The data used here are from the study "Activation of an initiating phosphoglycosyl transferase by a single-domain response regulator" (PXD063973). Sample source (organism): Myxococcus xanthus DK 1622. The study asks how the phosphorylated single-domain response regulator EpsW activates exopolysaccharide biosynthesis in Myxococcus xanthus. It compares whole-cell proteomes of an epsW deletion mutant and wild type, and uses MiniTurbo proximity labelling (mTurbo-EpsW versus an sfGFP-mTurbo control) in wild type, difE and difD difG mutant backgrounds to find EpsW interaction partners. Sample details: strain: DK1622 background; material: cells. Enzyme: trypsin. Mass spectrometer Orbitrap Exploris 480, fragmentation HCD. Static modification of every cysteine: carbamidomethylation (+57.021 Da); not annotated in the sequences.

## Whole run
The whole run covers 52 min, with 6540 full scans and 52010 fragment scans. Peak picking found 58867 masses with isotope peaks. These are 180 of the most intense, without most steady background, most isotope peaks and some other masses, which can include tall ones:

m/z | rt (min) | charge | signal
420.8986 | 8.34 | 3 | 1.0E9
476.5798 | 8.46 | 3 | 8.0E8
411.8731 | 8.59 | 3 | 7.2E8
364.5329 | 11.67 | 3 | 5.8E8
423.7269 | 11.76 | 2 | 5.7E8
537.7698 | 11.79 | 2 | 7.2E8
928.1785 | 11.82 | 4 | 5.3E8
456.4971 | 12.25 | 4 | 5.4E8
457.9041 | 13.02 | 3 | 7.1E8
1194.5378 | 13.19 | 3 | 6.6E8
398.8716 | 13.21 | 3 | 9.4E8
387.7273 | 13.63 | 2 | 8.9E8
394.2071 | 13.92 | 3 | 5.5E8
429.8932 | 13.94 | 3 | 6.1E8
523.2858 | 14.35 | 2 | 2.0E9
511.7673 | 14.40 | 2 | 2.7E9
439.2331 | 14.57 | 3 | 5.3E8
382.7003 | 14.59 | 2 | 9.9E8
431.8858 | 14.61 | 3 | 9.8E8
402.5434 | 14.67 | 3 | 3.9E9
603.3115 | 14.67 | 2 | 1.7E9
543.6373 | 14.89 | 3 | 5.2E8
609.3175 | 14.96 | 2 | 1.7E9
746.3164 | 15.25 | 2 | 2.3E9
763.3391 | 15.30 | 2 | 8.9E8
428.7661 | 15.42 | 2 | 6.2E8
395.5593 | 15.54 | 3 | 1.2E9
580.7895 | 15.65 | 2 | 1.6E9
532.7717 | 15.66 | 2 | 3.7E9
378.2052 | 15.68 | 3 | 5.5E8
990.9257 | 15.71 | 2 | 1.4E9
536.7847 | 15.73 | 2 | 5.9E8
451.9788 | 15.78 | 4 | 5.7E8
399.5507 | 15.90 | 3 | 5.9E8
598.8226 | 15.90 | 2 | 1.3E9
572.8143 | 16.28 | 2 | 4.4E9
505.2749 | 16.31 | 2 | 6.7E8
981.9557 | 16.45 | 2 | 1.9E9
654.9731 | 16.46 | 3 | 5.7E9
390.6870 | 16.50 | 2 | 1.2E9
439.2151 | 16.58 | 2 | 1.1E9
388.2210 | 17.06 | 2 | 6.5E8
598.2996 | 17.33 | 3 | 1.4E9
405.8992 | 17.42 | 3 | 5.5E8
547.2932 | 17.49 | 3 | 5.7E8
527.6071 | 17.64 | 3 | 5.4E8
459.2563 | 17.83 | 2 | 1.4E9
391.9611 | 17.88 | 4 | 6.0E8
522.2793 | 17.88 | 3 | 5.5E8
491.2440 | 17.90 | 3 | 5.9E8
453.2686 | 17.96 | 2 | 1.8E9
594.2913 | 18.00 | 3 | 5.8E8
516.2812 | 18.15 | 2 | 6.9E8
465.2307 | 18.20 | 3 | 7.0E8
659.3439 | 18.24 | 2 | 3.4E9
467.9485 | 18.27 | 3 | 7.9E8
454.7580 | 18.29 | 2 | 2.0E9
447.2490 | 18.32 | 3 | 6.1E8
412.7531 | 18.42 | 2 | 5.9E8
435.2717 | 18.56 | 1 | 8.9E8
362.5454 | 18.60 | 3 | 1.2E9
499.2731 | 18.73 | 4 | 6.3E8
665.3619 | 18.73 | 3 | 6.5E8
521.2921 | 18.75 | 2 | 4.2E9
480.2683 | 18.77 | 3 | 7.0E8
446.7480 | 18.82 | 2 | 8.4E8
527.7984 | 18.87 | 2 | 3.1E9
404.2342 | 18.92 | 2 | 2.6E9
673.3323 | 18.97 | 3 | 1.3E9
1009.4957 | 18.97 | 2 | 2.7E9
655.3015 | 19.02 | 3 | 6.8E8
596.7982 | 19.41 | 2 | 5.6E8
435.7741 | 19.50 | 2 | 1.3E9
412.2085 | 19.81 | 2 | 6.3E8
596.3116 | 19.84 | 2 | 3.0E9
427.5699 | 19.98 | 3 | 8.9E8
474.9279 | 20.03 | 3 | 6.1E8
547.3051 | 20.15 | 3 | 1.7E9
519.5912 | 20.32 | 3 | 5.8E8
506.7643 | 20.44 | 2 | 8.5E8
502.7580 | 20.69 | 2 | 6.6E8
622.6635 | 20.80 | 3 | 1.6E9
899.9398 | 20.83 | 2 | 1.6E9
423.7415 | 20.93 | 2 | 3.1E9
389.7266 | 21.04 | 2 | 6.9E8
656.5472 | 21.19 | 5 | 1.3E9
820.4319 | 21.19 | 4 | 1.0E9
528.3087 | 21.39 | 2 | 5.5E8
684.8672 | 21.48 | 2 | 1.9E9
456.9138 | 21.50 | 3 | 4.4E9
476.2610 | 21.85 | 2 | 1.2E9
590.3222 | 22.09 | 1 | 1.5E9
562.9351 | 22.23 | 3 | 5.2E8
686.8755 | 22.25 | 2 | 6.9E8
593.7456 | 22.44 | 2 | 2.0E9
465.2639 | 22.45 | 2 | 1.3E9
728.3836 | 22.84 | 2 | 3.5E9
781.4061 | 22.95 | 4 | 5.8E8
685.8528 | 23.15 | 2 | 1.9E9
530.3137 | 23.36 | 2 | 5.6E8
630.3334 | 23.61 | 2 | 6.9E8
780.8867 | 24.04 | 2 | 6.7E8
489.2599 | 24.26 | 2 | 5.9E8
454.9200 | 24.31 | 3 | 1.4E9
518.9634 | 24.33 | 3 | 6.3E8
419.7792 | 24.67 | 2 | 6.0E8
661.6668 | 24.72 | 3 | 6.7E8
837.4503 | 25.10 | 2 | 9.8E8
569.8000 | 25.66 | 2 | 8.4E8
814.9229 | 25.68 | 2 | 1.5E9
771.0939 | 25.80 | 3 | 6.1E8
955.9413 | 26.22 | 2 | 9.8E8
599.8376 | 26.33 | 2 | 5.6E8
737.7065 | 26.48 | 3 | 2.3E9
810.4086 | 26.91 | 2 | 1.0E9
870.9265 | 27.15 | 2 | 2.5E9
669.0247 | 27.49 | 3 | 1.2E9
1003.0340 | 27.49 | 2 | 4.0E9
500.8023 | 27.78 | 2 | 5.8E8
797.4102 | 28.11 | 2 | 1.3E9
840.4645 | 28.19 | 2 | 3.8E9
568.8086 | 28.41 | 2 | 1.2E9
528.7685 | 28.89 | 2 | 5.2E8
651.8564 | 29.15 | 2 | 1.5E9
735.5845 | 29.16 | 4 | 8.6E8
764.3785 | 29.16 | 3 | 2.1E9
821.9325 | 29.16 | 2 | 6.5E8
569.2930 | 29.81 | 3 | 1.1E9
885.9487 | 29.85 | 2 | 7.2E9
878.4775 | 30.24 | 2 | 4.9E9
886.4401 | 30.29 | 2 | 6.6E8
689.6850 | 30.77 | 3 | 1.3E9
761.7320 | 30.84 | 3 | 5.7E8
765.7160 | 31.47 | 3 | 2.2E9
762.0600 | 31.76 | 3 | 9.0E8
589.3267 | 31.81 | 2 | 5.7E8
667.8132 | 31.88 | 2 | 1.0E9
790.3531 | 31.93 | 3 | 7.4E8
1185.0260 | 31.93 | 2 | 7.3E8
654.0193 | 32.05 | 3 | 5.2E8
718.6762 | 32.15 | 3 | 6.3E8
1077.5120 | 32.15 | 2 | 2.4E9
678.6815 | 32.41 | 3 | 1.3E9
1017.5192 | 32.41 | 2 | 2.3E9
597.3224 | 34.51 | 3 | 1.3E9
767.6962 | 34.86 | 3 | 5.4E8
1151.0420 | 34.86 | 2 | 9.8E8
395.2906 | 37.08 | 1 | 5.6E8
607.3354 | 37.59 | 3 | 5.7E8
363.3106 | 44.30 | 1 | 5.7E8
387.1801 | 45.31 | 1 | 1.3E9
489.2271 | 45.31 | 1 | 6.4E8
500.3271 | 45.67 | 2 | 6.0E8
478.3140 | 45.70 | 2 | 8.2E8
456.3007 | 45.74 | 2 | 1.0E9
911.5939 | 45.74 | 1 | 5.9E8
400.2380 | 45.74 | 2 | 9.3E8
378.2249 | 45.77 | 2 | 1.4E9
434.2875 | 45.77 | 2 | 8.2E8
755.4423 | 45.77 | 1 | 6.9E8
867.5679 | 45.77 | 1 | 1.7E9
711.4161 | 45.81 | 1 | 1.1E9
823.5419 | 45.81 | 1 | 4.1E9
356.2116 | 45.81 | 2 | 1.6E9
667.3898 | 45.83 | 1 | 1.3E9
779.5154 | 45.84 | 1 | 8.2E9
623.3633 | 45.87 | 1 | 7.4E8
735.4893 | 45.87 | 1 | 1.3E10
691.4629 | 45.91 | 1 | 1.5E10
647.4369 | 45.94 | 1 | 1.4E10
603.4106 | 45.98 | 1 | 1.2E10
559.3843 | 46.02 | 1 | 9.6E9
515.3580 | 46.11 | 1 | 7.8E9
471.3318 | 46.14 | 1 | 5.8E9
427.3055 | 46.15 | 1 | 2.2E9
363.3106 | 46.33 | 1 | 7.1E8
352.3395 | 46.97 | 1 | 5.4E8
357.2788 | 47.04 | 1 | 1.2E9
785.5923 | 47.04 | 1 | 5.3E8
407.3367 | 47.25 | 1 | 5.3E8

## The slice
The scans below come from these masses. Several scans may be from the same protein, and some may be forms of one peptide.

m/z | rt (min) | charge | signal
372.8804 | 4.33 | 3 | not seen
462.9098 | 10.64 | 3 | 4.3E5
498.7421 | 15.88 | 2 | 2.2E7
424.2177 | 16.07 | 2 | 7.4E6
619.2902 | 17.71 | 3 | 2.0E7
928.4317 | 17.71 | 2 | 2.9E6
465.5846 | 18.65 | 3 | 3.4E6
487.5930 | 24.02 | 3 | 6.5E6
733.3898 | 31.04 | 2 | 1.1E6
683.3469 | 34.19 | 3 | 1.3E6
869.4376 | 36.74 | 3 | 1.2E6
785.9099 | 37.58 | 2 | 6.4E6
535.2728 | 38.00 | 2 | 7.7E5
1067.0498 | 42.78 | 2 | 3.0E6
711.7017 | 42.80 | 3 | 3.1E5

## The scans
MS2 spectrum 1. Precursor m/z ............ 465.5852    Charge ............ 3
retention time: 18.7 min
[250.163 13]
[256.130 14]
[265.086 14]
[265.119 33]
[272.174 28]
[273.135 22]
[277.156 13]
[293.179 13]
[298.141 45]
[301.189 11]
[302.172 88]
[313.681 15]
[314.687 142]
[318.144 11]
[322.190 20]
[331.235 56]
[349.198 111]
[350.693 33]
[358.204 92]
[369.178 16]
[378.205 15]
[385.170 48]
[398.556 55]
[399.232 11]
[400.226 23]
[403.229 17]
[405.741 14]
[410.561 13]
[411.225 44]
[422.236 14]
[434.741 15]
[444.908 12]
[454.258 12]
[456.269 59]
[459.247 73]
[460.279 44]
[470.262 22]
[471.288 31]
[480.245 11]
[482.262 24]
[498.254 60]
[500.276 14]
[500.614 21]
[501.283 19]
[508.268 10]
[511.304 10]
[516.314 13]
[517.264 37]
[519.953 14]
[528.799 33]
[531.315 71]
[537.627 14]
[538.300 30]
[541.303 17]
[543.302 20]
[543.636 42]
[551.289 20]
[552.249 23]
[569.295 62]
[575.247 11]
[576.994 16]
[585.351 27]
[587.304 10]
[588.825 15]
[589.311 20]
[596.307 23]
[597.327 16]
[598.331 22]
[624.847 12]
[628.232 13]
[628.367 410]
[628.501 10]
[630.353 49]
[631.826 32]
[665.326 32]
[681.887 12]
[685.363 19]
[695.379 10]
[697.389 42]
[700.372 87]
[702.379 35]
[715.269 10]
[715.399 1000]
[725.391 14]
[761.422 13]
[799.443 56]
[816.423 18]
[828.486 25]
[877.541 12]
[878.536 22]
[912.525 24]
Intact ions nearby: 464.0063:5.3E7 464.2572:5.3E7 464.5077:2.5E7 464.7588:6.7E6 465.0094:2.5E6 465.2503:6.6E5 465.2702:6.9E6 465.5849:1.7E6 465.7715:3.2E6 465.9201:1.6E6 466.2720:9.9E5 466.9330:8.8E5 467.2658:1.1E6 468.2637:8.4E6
Call: FATYLVN[Deamidated]GQKPR 0.70; FATYIVN[Deamidated]GQKPR 0.05; other 0.25
Fragment matches (best match):
272.174 → y2
293.179 → y5^2
350.693 → y6^2
400.226 → y7^2
511.304 → y4-17
538.300 → y9^2
585.351 → y5
588.825 → y10^2
596.307 → b5
695.379 → b6
700.372 → y6
799.443 → y7
912.525 → y8

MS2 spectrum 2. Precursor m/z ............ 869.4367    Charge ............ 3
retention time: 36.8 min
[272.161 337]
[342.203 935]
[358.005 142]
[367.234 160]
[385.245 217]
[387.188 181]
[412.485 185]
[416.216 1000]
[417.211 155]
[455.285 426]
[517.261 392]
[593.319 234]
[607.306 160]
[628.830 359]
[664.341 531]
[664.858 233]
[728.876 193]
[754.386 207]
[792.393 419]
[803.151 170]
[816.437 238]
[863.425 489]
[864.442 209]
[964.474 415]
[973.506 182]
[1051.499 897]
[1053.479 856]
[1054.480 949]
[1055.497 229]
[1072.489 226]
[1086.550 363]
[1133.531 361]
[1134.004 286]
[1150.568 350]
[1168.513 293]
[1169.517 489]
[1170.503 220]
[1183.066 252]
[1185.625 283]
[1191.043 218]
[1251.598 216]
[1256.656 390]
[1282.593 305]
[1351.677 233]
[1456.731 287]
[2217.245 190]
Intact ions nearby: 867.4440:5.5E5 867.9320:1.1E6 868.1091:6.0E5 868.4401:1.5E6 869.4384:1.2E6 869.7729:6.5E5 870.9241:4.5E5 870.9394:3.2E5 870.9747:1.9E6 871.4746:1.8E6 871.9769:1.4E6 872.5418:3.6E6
Call: LGTLPSGPFTDVAAEVSTAQFTPDGK 0.99
Fragment matches:
272.161 → b3
367.234 → b4-18
385.245 → b4
387.188 → internal TDVA
416.216 → y4
517.261 → y5
664.341 → y6
792.393 → y7
863.425 → y8
964.474 → y9
1051.499 → y10
1054.480 → y21-17^2
1086.550 → b11
1133.531 → y11-17
1150.568 → y11
1185.625 → b12
1256.656 → b13
1456.731 → b15

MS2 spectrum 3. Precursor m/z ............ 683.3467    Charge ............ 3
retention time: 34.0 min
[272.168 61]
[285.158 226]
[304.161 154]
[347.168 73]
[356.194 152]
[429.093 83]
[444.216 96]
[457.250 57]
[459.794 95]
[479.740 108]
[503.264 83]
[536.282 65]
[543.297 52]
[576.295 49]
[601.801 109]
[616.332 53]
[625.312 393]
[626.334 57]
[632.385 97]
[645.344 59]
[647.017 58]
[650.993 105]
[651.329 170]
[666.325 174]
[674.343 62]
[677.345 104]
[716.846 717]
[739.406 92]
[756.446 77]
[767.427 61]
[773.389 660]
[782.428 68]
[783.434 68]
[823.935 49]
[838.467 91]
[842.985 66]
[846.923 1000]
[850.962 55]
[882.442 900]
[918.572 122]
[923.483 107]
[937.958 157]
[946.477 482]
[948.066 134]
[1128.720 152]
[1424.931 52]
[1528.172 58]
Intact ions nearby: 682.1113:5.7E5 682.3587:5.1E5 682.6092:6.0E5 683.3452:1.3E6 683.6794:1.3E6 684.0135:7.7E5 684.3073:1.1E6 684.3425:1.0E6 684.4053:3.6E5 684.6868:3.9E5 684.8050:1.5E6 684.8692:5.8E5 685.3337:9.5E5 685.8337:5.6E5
Call: GVQAFITEMLAPNRSEER 0.99
Fragment matches:
285.158 → b3
304.161 → y2
356.194 → b4
444.216 → y7^2
479.740 → y8^2
503.264 → b5
536.282 → y9^2
601.801 → y10^2
666.325 → y11^2
677.345 → p-18^3
716.846 → y12^2
773.389 → y13^2
846.923 → y14^2
882.442 → y15^2
937.958 → y16-17^2
946.477 → y16^2

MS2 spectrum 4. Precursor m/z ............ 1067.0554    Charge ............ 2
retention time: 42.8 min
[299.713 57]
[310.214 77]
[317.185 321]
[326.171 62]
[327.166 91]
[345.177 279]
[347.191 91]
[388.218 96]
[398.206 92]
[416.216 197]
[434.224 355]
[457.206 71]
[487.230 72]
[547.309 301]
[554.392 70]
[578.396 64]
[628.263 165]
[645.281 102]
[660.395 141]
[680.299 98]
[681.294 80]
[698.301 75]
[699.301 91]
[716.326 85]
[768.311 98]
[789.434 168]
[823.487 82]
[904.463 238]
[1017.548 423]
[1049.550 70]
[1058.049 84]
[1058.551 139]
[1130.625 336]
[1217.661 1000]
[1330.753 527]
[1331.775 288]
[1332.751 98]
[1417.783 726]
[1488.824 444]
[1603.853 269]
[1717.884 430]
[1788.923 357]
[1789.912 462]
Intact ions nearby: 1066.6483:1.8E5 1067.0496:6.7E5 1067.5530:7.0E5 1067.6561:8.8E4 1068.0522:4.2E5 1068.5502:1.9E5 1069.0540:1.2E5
Call: STGVANDASLSLLDEILSEAK 0.90
Fragment matches:
317.185 → a4
327.166 → b4-18
345.177 → b4
347.191 → y3
388.218 → a5
398.206 → b5-18
416.216 → b5
434.224 → y4
547.309 → y5
628.263 → b7-17
645.281 → b7
660.395 → y6
698.301 → b8-18
699.301 → b8-17
716.326 → b8
789.434 → y7
904.463 → y8
1017.548 → y9
1058.049 → p-18^2
1058.551 → p-17^2
1130.625 → y10
1217.661 → y11
1330.753 → y12
1417.783 → y13
1488.824 → y14
1603.853 → y15
1717.884 → y16
1788.923 → y17
1789.912 → y17 13C

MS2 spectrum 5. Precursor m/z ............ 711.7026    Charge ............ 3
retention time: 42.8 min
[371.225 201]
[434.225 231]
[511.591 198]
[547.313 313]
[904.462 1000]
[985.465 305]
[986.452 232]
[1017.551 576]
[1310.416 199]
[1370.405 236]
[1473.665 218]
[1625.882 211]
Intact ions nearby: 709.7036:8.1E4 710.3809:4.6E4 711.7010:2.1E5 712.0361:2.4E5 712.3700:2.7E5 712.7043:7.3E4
Same neutral mass as scan 4, at another charge and at about the same time. The peaks in common include that scan's y4, y5, y8 and y9.
Call: STGVANDASLSLLDEILSEAK 0.60; other 0.40
Fragment matches:
434.225 → y4
547.313 → y5
904.462 → y8
985.465 → b11-18
986.452 → b11-17
1017.551 → y9

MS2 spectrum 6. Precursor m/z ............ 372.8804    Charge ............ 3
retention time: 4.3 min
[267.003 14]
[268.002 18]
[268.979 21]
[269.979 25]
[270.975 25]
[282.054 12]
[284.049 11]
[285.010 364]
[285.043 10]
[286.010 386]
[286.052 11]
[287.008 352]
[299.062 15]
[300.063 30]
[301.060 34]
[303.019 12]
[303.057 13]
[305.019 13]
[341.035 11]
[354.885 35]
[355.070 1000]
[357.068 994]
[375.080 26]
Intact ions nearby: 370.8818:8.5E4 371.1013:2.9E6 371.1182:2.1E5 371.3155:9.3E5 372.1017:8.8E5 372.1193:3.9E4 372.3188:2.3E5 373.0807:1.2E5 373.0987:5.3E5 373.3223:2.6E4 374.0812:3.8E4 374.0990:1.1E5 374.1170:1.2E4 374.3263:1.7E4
Call: no peptide assigned

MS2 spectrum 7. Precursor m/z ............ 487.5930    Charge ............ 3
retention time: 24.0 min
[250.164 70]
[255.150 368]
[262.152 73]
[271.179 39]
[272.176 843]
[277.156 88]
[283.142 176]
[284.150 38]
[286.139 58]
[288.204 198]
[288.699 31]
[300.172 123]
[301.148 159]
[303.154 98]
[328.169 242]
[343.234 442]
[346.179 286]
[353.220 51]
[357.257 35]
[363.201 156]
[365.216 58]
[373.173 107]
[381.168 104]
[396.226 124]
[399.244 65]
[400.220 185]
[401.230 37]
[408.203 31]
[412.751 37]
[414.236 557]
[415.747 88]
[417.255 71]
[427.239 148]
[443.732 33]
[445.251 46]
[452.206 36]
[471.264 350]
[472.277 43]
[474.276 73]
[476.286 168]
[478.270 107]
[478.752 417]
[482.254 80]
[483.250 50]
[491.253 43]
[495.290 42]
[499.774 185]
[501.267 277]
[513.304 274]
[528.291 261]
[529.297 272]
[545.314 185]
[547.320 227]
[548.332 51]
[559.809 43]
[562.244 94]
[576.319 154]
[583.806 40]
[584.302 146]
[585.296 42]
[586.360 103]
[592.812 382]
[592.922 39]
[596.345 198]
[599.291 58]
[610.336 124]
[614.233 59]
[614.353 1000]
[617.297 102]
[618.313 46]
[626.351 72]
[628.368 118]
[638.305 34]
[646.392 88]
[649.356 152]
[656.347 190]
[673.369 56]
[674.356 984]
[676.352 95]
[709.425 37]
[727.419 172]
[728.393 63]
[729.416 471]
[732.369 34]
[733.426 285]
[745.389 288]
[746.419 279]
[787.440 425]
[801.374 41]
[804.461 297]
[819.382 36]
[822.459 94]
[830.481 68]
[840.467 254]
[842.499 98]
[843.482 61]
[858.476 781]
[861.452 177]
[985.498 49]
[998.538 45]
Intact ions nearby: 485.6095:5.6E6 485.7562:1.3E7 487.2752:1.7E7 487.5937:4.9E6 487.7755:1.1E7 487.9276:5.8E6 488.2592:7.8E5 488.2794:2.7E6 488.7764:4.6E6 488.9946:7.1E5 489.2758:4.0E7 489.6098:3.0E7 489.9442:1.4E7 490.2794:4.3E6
Call: YLWGHASVALTSR 0.99
Fragment matches:
262.152 → y2
277.156 → b2
346.179 → y3-17
363.201 → y3
408.203 → b7^2
471.264 → y9^2
476.286 → y4
499.774 → y10^2
547.320 → y5
583.806 → y11-18^2
584.302 → y11-17^2
592.812 → y11^2
646.392 → y6
649.356 → y12^2
733.426 → y7
787.440 → y8-17
804.461 → y8
985.498 → b9
998.538 → y10

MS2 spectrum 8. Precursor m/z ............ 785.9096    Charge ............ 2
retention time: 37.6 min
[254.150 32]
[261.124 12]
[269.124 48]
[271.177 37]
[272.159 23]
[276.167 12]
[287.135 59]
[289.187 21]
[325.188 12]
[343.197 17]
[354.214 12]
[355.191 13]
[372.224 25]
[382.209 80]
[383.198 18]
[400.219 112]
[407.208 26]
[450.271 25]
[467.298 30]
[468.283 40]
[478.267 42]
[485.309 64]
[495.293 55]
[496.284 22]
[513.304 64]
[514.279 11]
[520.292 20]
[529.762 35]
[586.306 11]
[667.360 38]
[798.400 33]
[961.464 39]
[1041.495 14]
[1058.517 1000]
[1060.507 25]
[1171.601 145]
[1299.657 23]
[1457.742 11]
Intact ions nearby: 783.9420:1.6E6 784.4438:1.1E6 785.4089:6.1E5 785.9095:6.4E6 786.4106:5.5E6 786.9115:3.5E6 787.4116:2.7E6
Call: LGTQLPYMFIMTR 0.99
Fragment matches:
254.150 → b3-18
261.124 → internal PY
269.124 → internal GTQ-18
272.159 → b3
276.167 → y2
287.135 → internal GTQ
325.188 → internal TQL-18
343.197 → internal TQL
372.224 → a4
382.209 → b4-18
400.219 → b4
407.208 → y3
485.309 → a5
495.293 → b5-18
513.304 → b5
520.292 → y4
529.762 → y8^2
586.306 → y9^2
667.360 → y5
798.400 → y6
961.464 → y7
1041.495 → y8-17
1058.517 → y8
1171.601 → y9
1299.657 → y10
1457.742 → y12

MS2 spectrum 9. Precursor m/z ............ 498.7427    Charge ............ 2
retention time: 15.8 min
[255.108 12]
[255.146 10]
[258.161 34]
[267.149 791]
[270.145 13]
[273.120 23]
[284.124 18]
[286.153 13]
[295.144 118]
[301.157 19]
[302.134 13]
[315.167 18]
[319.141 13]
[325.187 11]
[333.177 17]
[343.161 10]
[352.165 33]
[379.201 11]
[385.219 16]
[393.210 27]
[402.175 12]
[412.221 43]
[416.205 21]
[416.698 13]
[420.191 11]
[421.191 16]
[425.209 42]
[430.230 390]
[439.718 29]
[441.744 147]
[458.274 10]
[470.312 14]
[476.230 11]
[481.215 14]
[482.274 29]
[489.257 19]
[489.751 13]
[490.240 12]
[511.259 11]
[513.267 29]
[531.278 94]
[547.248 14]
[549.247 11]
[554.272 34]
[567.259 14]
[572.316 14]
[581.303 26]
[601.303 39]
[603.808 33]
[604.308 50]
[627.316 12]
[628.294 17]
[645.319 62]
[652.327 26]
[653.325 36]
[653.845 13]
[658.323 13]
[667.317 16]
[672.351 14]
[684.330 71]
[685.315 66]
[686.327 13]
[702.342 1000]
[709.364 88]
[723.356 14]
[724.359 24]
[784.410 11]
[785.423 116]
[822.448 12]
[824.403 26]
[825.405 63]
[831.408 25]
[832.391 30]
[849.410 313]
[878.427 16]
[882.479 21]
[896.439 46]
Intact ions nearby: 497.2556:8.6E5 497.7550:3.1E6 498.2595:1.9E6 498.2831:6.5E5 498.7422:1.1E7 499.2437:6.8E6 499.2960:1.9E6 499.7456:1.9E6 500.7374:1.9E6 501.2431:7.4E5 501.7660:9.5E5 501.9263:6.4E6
Call: FFGNTPEGK 0.99
Fragment matches:
255.108 → internal GNT-18
267.149 → a2
273.120 → internal GNT
284.124 → internal PEG
295.144 → b2
315.167 → y3-18
319.141 → internal FGN
333.177 → y3
343.161 → y7-17^2
352.165 → b3
412.221 → y4-18
416.205 → y8-18^2
416.698 → y8-17^2
420.191 → internal FGNT
425.209 → y8^2
430.230 → y4
513.267 → y5-18
531.278 → y5
549.247 → b5-18
567.259 → b5
627.316 → y6-18
628.294 → y6-17
645.319 → y6
684.330 → y7-18
685.315 → y7-17
702.342 → y7
831.408 → y8-18
832.391 → y8-17
849.410 → y8
Probable co-eluting peptide: IPGGVNSPVR/2 at m/z 498.29, with b4 325.187, y4 458.274, y5 572.316, y8 785.423, y9 882.479

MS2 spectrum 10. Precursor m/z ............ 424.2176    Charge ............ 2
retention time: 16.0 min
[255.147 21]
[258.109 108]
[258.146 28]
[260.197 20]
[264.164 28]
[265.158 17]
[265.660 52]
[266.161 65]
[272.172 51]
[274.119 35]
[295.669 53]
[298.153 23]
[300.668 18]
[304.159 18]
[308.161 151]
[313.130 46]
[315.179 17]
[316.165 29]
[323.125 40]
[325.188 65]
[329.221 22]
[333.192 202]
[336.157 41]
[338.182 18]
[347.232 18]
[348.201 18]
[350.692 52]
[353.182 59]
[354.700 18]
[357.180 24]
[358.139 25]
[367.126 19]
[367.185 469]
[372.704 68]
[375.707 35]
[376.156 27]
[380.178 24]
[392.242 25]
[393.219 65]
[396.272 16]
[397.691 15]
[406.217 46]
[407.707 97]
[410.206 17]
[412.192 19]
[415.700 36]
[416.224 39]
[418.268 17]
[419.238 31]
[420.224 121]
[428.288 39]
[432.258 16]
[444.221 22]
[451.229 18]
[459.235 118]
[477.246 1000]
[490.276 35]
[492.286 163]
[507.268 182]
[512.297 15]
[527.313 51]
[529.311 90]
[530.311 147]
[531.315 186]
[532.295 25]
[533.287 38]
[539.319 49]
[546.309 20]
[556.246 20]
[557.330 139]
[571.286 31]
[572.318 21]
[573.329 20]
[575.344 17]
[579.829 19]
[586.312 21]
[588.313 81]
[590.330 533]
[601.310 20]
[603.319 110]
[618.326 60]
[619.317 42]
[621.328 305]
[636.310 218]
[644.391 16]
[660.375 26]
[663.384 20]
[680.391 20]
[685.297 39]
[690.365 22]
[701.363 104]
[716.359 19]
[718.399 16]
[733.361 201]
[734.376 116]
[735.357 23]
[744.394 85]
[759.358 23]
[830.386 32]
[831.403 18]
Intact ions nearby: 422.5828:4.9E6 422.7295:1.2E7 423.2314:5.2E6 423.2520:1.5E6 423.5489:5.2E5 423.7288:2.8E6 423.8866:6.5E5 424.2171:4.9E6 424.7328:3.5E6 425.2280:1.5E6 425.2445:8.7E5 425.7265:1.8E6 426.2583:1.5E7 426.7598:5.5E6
Call: EQIGSWK 0.99
Fragment matches:
258.109 → b2
258.146 → internal IGS
295.669 → y5^2
316.165 → y2-17
333.192 → y2
350.692 → y6-18^2
353.182 → b3-18
410.206 → b4-18
420.224 → y3
459.235 → y4-18
477.246 → y4
572.318 → y5-18
590.330 → y5
701.363 → y6-17

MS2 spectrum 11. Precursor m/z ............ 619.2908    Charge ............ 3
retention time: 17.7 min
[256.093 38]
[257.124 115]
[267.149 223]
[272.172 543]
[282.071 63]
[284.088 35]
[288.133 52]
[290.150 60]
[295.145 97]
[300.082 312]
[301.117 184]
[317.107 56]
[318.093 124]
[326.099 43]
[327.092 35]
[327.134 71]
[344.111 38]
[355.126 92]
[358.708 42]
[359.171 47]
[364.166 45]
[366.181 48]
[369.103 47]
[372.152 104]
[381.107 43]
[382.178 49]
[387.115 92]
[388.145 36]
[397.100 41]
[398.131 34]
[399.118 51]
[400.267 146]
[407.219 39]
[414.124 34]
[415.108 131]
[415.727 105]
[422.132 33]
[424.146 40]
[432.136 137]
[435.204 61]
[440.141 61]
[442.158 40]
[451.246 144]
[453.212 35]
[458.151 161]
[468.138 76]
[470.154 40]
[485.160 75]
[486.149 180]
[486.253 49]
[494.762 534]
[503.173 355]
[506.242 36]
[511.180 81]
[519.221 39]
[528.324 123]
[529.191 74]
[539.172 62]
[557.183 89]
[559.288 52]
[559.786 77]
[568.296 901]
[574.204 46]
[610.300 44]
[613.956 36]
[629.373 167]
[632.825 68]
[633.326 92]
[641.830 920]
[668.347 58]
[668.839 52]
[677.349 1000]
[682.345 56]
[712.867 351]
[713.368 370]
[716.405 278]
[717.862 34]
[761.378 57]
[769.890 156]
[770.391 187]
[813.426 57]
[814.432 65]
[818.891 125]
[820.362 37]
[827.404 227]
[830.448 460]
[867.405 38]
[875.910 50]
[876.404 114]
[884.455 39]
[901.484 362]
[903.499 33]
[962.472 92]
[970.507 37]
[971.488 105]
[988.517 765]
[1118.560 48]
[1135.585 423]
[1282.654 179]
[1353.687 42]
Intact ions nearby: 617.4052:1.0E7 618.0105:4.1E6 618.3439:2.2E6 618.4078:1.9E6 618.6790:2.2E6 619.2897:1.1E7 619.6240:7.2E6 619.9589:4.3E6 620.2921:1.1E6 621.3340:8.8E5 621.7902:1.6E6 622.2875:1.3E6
Call: DSDNAAFFSANSTQKPR 0.99
Fragment matches:
257.124 → internal NAA
267.149 → internal FF-28
272.172 → y2
290.150 → internal AAF
295.145 → internal FF
300.082 → b3-18
301.117 → internal DNA
317.107 → internal SDN
318.093 → b3
358.708 → y6^2
364.166 → internal FFS-18
366.181 → internal AFF
372.152 → internal DNAA
382.178 → internal FFS
388.145 → internal SDNA
400.267 → y3
414.124 → b4-18
415.108 → b4-17
415.727 → y7^2
432.136 → b4
451.246 → y8^2
453.212 → internal AFFS
485.160 → b5-18
486.149 → b5-17
486.253 → y9-17^2
494.762 → y9^2
503.173 → b5
528.324 → y4
557.183 → b6-17
559.288 → y10-18^2
559.786 → y10-17^2
568.296 → y10^2
629.373 → y5
632.825 → y11-18^2
633.326 → y11-18^2 13C
641.830 → y11^2
668.347 → y12-18^2
668.839 → y12-17^2
677.349 → y12^2
712.867 → y13^2
713.368 → y13^2 13C
716.405 → y6
761.378 → y14-17^2
769.890 → y14^2
770.391 → y14^2 13C
813.426 → y7-17
818.891 → y15-17^2
827.404 → y15^2
830.448 → y7
884.455 → y8-17
901.484 → y8
970.507 → y9-18
971.488 → y9-17
988.517 → y9
1118.560 → y10-17
1135.585 → y10
1282.654 → y11
1353.687 → y12

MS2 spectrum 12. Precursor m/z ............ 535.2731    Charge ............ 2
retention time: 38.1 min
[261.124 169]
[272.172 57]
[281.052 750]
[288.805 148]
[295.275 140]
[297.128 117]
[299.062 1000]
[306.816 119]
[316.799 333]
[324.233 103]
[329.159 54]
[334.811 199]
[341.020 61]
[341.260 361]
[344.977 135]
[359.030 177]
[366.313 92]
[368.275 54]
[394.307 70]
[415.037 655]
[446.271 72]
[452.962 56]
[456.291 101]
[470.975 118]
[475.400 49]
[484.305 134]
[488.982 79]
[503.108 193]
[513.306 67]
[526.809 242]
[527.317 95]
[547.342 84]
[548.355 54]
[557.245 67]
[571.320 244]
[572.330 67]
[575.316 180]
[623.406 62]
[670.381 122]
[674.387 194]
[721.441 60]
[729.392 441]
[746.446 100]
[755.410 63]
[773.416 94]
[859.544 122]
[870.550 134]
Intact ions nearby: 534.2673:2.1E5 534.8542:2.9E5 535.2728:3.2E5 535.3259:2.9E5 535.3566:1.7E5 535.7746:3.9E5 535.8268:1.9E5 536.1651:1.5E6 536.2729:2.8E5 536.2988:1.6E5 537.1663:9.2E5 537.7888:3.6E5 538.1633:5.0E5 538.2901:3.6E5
Call: LGTQLPYMF 0.30; other 0.70
Fragment matches:
297.128 → y2
513.306 → b5
557.245 → y4
755.410 → b7-18
773.416 → b7

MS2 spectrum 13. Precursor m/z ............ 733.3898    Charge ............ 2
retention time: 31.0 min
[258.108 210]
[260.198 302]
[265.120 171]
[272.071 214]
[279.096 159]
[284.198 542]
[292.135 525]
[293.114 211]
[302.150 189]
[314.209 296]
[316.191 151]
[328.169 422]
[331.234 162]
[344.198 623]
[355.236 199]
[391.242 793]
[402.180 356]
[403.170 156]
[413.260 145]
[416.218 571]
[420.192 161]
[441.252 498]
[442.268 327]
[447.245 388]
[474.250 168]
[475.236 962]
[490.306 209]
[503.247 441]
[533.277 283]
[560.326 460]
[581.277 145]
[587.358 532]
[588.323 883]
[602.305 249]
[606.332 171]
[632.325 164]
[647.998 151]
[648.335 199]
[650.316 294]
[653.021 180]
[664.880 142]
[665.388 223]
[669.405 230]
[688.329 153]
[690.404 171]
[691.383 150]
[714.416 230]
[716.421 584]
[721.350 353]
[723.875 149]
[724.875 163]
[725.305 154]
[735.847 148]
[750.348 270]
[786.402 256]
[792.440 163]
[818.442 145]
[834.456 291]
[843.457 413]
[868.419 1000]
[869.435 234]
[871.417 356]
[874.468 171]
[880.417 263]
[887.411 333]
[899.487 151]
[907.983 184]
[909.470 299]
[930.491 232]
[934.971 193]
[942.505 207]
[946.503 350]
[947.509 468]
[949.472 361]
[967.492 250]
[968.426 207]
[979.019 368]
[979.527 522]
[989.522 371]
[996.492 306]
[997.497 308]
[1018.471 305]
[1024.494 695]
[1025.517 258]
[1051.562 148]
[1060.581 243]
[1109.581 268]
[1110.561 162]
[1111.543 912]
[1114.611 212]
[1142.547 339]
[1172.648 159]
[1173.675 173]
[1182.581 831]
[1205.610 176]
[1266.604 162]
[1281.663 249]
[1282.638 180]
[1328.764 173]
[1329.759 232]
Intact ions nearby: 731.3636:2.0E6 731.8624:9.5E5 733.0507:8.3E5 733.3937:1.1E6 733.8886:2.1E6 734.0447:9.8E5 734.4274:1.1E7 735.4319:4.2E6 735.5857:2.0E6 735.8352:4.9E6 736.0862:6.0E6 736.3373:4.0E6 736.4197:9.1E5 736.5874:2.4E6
Call: LAVASGVFAFSPDGK 0.99
Fragment matches:
284.198 → b3
355.236 → b4
416.218 → y4
442.268 → b5
475.236 → y9-18^2
503.247 → y5
632.325 → y13-18^2
650.316 → y6
721.350 → y7
724.875 → p-17^2
868.419 → y8
949.472 → y9-18
967.492 → y9
1111.543 → y11
1182.581 → y12
1281.663 → y13

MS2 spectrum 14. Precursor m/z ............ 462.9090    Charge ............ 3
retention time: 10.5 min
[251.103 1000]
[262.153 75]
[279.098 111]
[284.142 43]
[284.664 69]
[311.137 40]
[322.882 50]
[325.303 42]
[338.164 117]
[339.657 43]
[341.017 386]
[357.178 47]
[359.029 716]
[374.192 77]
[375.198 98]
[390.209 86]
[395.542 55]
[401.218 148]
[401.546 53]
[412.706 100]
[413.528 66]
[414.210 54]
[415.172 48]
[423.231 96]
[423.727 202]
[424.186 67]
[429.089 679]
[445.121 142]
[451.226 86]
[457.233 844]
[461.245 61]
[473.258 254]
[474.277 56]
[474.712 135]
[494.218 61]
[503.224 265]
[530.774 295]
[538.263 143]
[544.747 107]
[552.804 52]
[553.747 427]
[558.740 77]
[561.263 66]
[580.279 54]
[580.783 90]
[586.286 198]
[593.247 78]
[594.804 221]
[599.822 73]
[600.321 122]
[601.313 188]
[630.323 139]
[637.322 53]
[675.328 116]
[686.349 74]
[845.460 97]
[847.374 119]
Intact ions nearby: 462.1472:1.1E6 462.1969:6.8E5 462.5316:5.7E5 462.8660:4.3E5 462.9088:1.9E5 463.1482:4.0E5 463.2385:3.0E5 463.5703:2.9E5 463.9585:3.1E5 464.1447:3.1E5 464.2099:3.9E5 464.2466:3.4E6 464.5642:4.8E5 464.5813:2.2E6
Call: no confident match

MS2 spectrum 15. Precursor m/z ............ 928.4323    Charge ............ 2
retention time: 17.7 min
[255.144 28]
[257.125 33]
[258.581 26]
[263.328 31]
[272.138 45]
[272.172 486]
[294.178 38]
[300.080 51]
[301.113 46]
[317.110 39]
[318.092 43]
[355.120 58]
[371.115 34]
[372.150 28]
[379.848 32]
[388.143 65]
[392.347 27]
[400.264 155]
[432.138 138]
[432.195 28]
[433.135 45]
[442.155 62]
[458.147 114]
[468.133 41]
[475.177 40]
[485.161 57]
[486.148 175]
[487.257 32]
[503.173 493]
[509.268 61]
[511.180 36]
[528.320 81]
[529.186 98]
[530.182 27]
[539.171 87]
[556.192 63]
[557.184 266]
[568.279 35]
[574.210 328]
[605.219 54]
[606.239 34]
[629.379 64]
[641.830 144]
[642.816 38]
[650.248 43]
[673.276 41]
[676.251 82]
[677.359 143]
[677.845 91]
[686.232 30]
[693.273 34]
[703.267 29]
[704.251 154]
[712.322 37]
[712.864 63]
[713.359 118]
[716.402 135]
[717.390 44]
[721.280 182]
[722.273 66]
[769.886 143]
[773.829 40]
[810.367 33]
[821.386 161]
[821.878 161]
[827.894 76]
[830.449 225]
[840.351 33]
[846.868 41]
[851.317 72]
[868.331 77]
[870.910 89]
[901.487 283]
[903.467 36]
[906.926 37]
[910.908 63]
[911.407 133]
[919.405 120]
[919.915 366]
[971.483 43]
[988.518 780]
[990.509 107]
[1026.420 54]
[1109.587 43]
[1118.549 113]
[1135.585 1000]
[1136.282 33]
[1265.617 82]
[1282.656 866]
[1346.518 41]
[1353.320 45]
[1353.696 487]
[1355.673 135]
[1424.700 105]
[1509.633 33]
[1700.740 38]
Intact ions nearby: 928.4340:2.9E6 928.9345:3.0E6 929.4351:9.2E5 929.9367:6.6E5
The same neutral mass as scan 11, in a different charge state and at about the same time. Recurring here: that scan's y9, y10, y11, y11^2, y12, y12^2, y13^2 and y14^2.
Call: DSDNAAFFSANSTQKPR 0.99
Fragment matches:
255.144 → y2-17
257.125 → internal NAA
272.172 → y2
300.080 → b3-18
301.113 → internal DNA
317.110 → internal SDN
318.092 → b3
372.150 → internal DNAA
388.143 → internal SDNA
400.264 → y3
432.138 → b4
475.177 → a5
485.161 → b5-18
486.148 → b5-17
503.173 → b5
528.320 → y4
556.192 → b6-18
557.184 → b6-17
574.210 → b6
629.379 → y5
641.830 → y11^2
677.359 → y12^2
703.267 → b7-18
704.251 → b7-17
712.864 → y13^2
716.402 → y6
721.280 → b7
769.886 → y14^2
830.449 → y7
840.351 → a8
851.317 → b8-17
868.331 → b8
870.910 → y16^2
901.487 → y8
919.915 → p-17^2
971.483 → y9-17
988.518 → y9
1026.420 → b10
1118.549 → y10-17
1135.585 → y10
1265.617 → y11-17
1282.656 → y11
1353.696 → y12
1424.700 → y13

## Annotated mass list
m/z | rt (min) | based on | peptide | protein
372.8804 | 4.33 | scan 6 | no label | -
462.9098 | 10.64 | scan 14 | no label | -
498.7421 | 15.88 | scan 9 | FFGNTPEGK | Type VI secretion protein (Q1D304)
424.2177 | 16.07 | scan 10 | EQIGSWK | Type VI secretion protein (Q1D304)
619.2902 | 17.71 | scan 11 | DSDNAAFFSANSTQKPR | Type VI secretion protein (Q1D304)
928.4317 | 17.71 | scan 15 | DSDNAAFFSANSTQKPR | Type VI secretion protein (Q1D304)
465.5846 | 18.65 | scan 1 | FATYLVN[Deamidated]GQKPR (uncertain) | aglU, if the peptide is right
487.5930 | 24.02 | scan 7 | YLWGHASVALTSR | Type VI secretion protein (Q1D304)
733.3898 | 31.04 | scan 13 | LAVASGVFAFSPDGK | aglU
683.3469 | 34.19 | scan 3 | GVQAFITEMLAPNRSEER | Type VI secretion protein (Q1D304)
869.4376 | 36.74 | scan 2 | LGTLPSGPFTDVAAEVSTAQFTPDGK | aglU
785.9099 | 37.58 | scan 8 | LGTQLPYMFIMTR | Type VI secretion protein (Q1D304)
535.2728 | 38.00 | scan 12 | LGTQLPYMF (only a guess) | Type VI secretion protein (Q1D304), if the peptide is right
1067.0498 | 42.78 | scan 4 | STGVANDASLSLLDEILSEAK | Type VI secretion protein (Q1D304)
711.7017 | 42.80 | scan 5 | STGVANDASLSLLDEILSEAK (uncertain) | Type VI secretion protein (Q1D304), if the peptide is right

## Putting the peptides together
- Scans 2 and 13: 2 peptides of Adventurous gliding motility protein AglU (aglU, Q1D806). These scans cover residues 193-218 and 291-305 of its 547 residues. Scan 1 may belong here too.
- Scans 3, 4, 7, 8, 9, 10, 11 and 15: 7 peptides of Type VI secretion protein (MXAN_4808, Q1D304). These scans cover residues 10-30, 44-61, 274-286, 354-379, 387-399 and 410-416 of its 494 residues. Scans 5 and 12 may belong here too.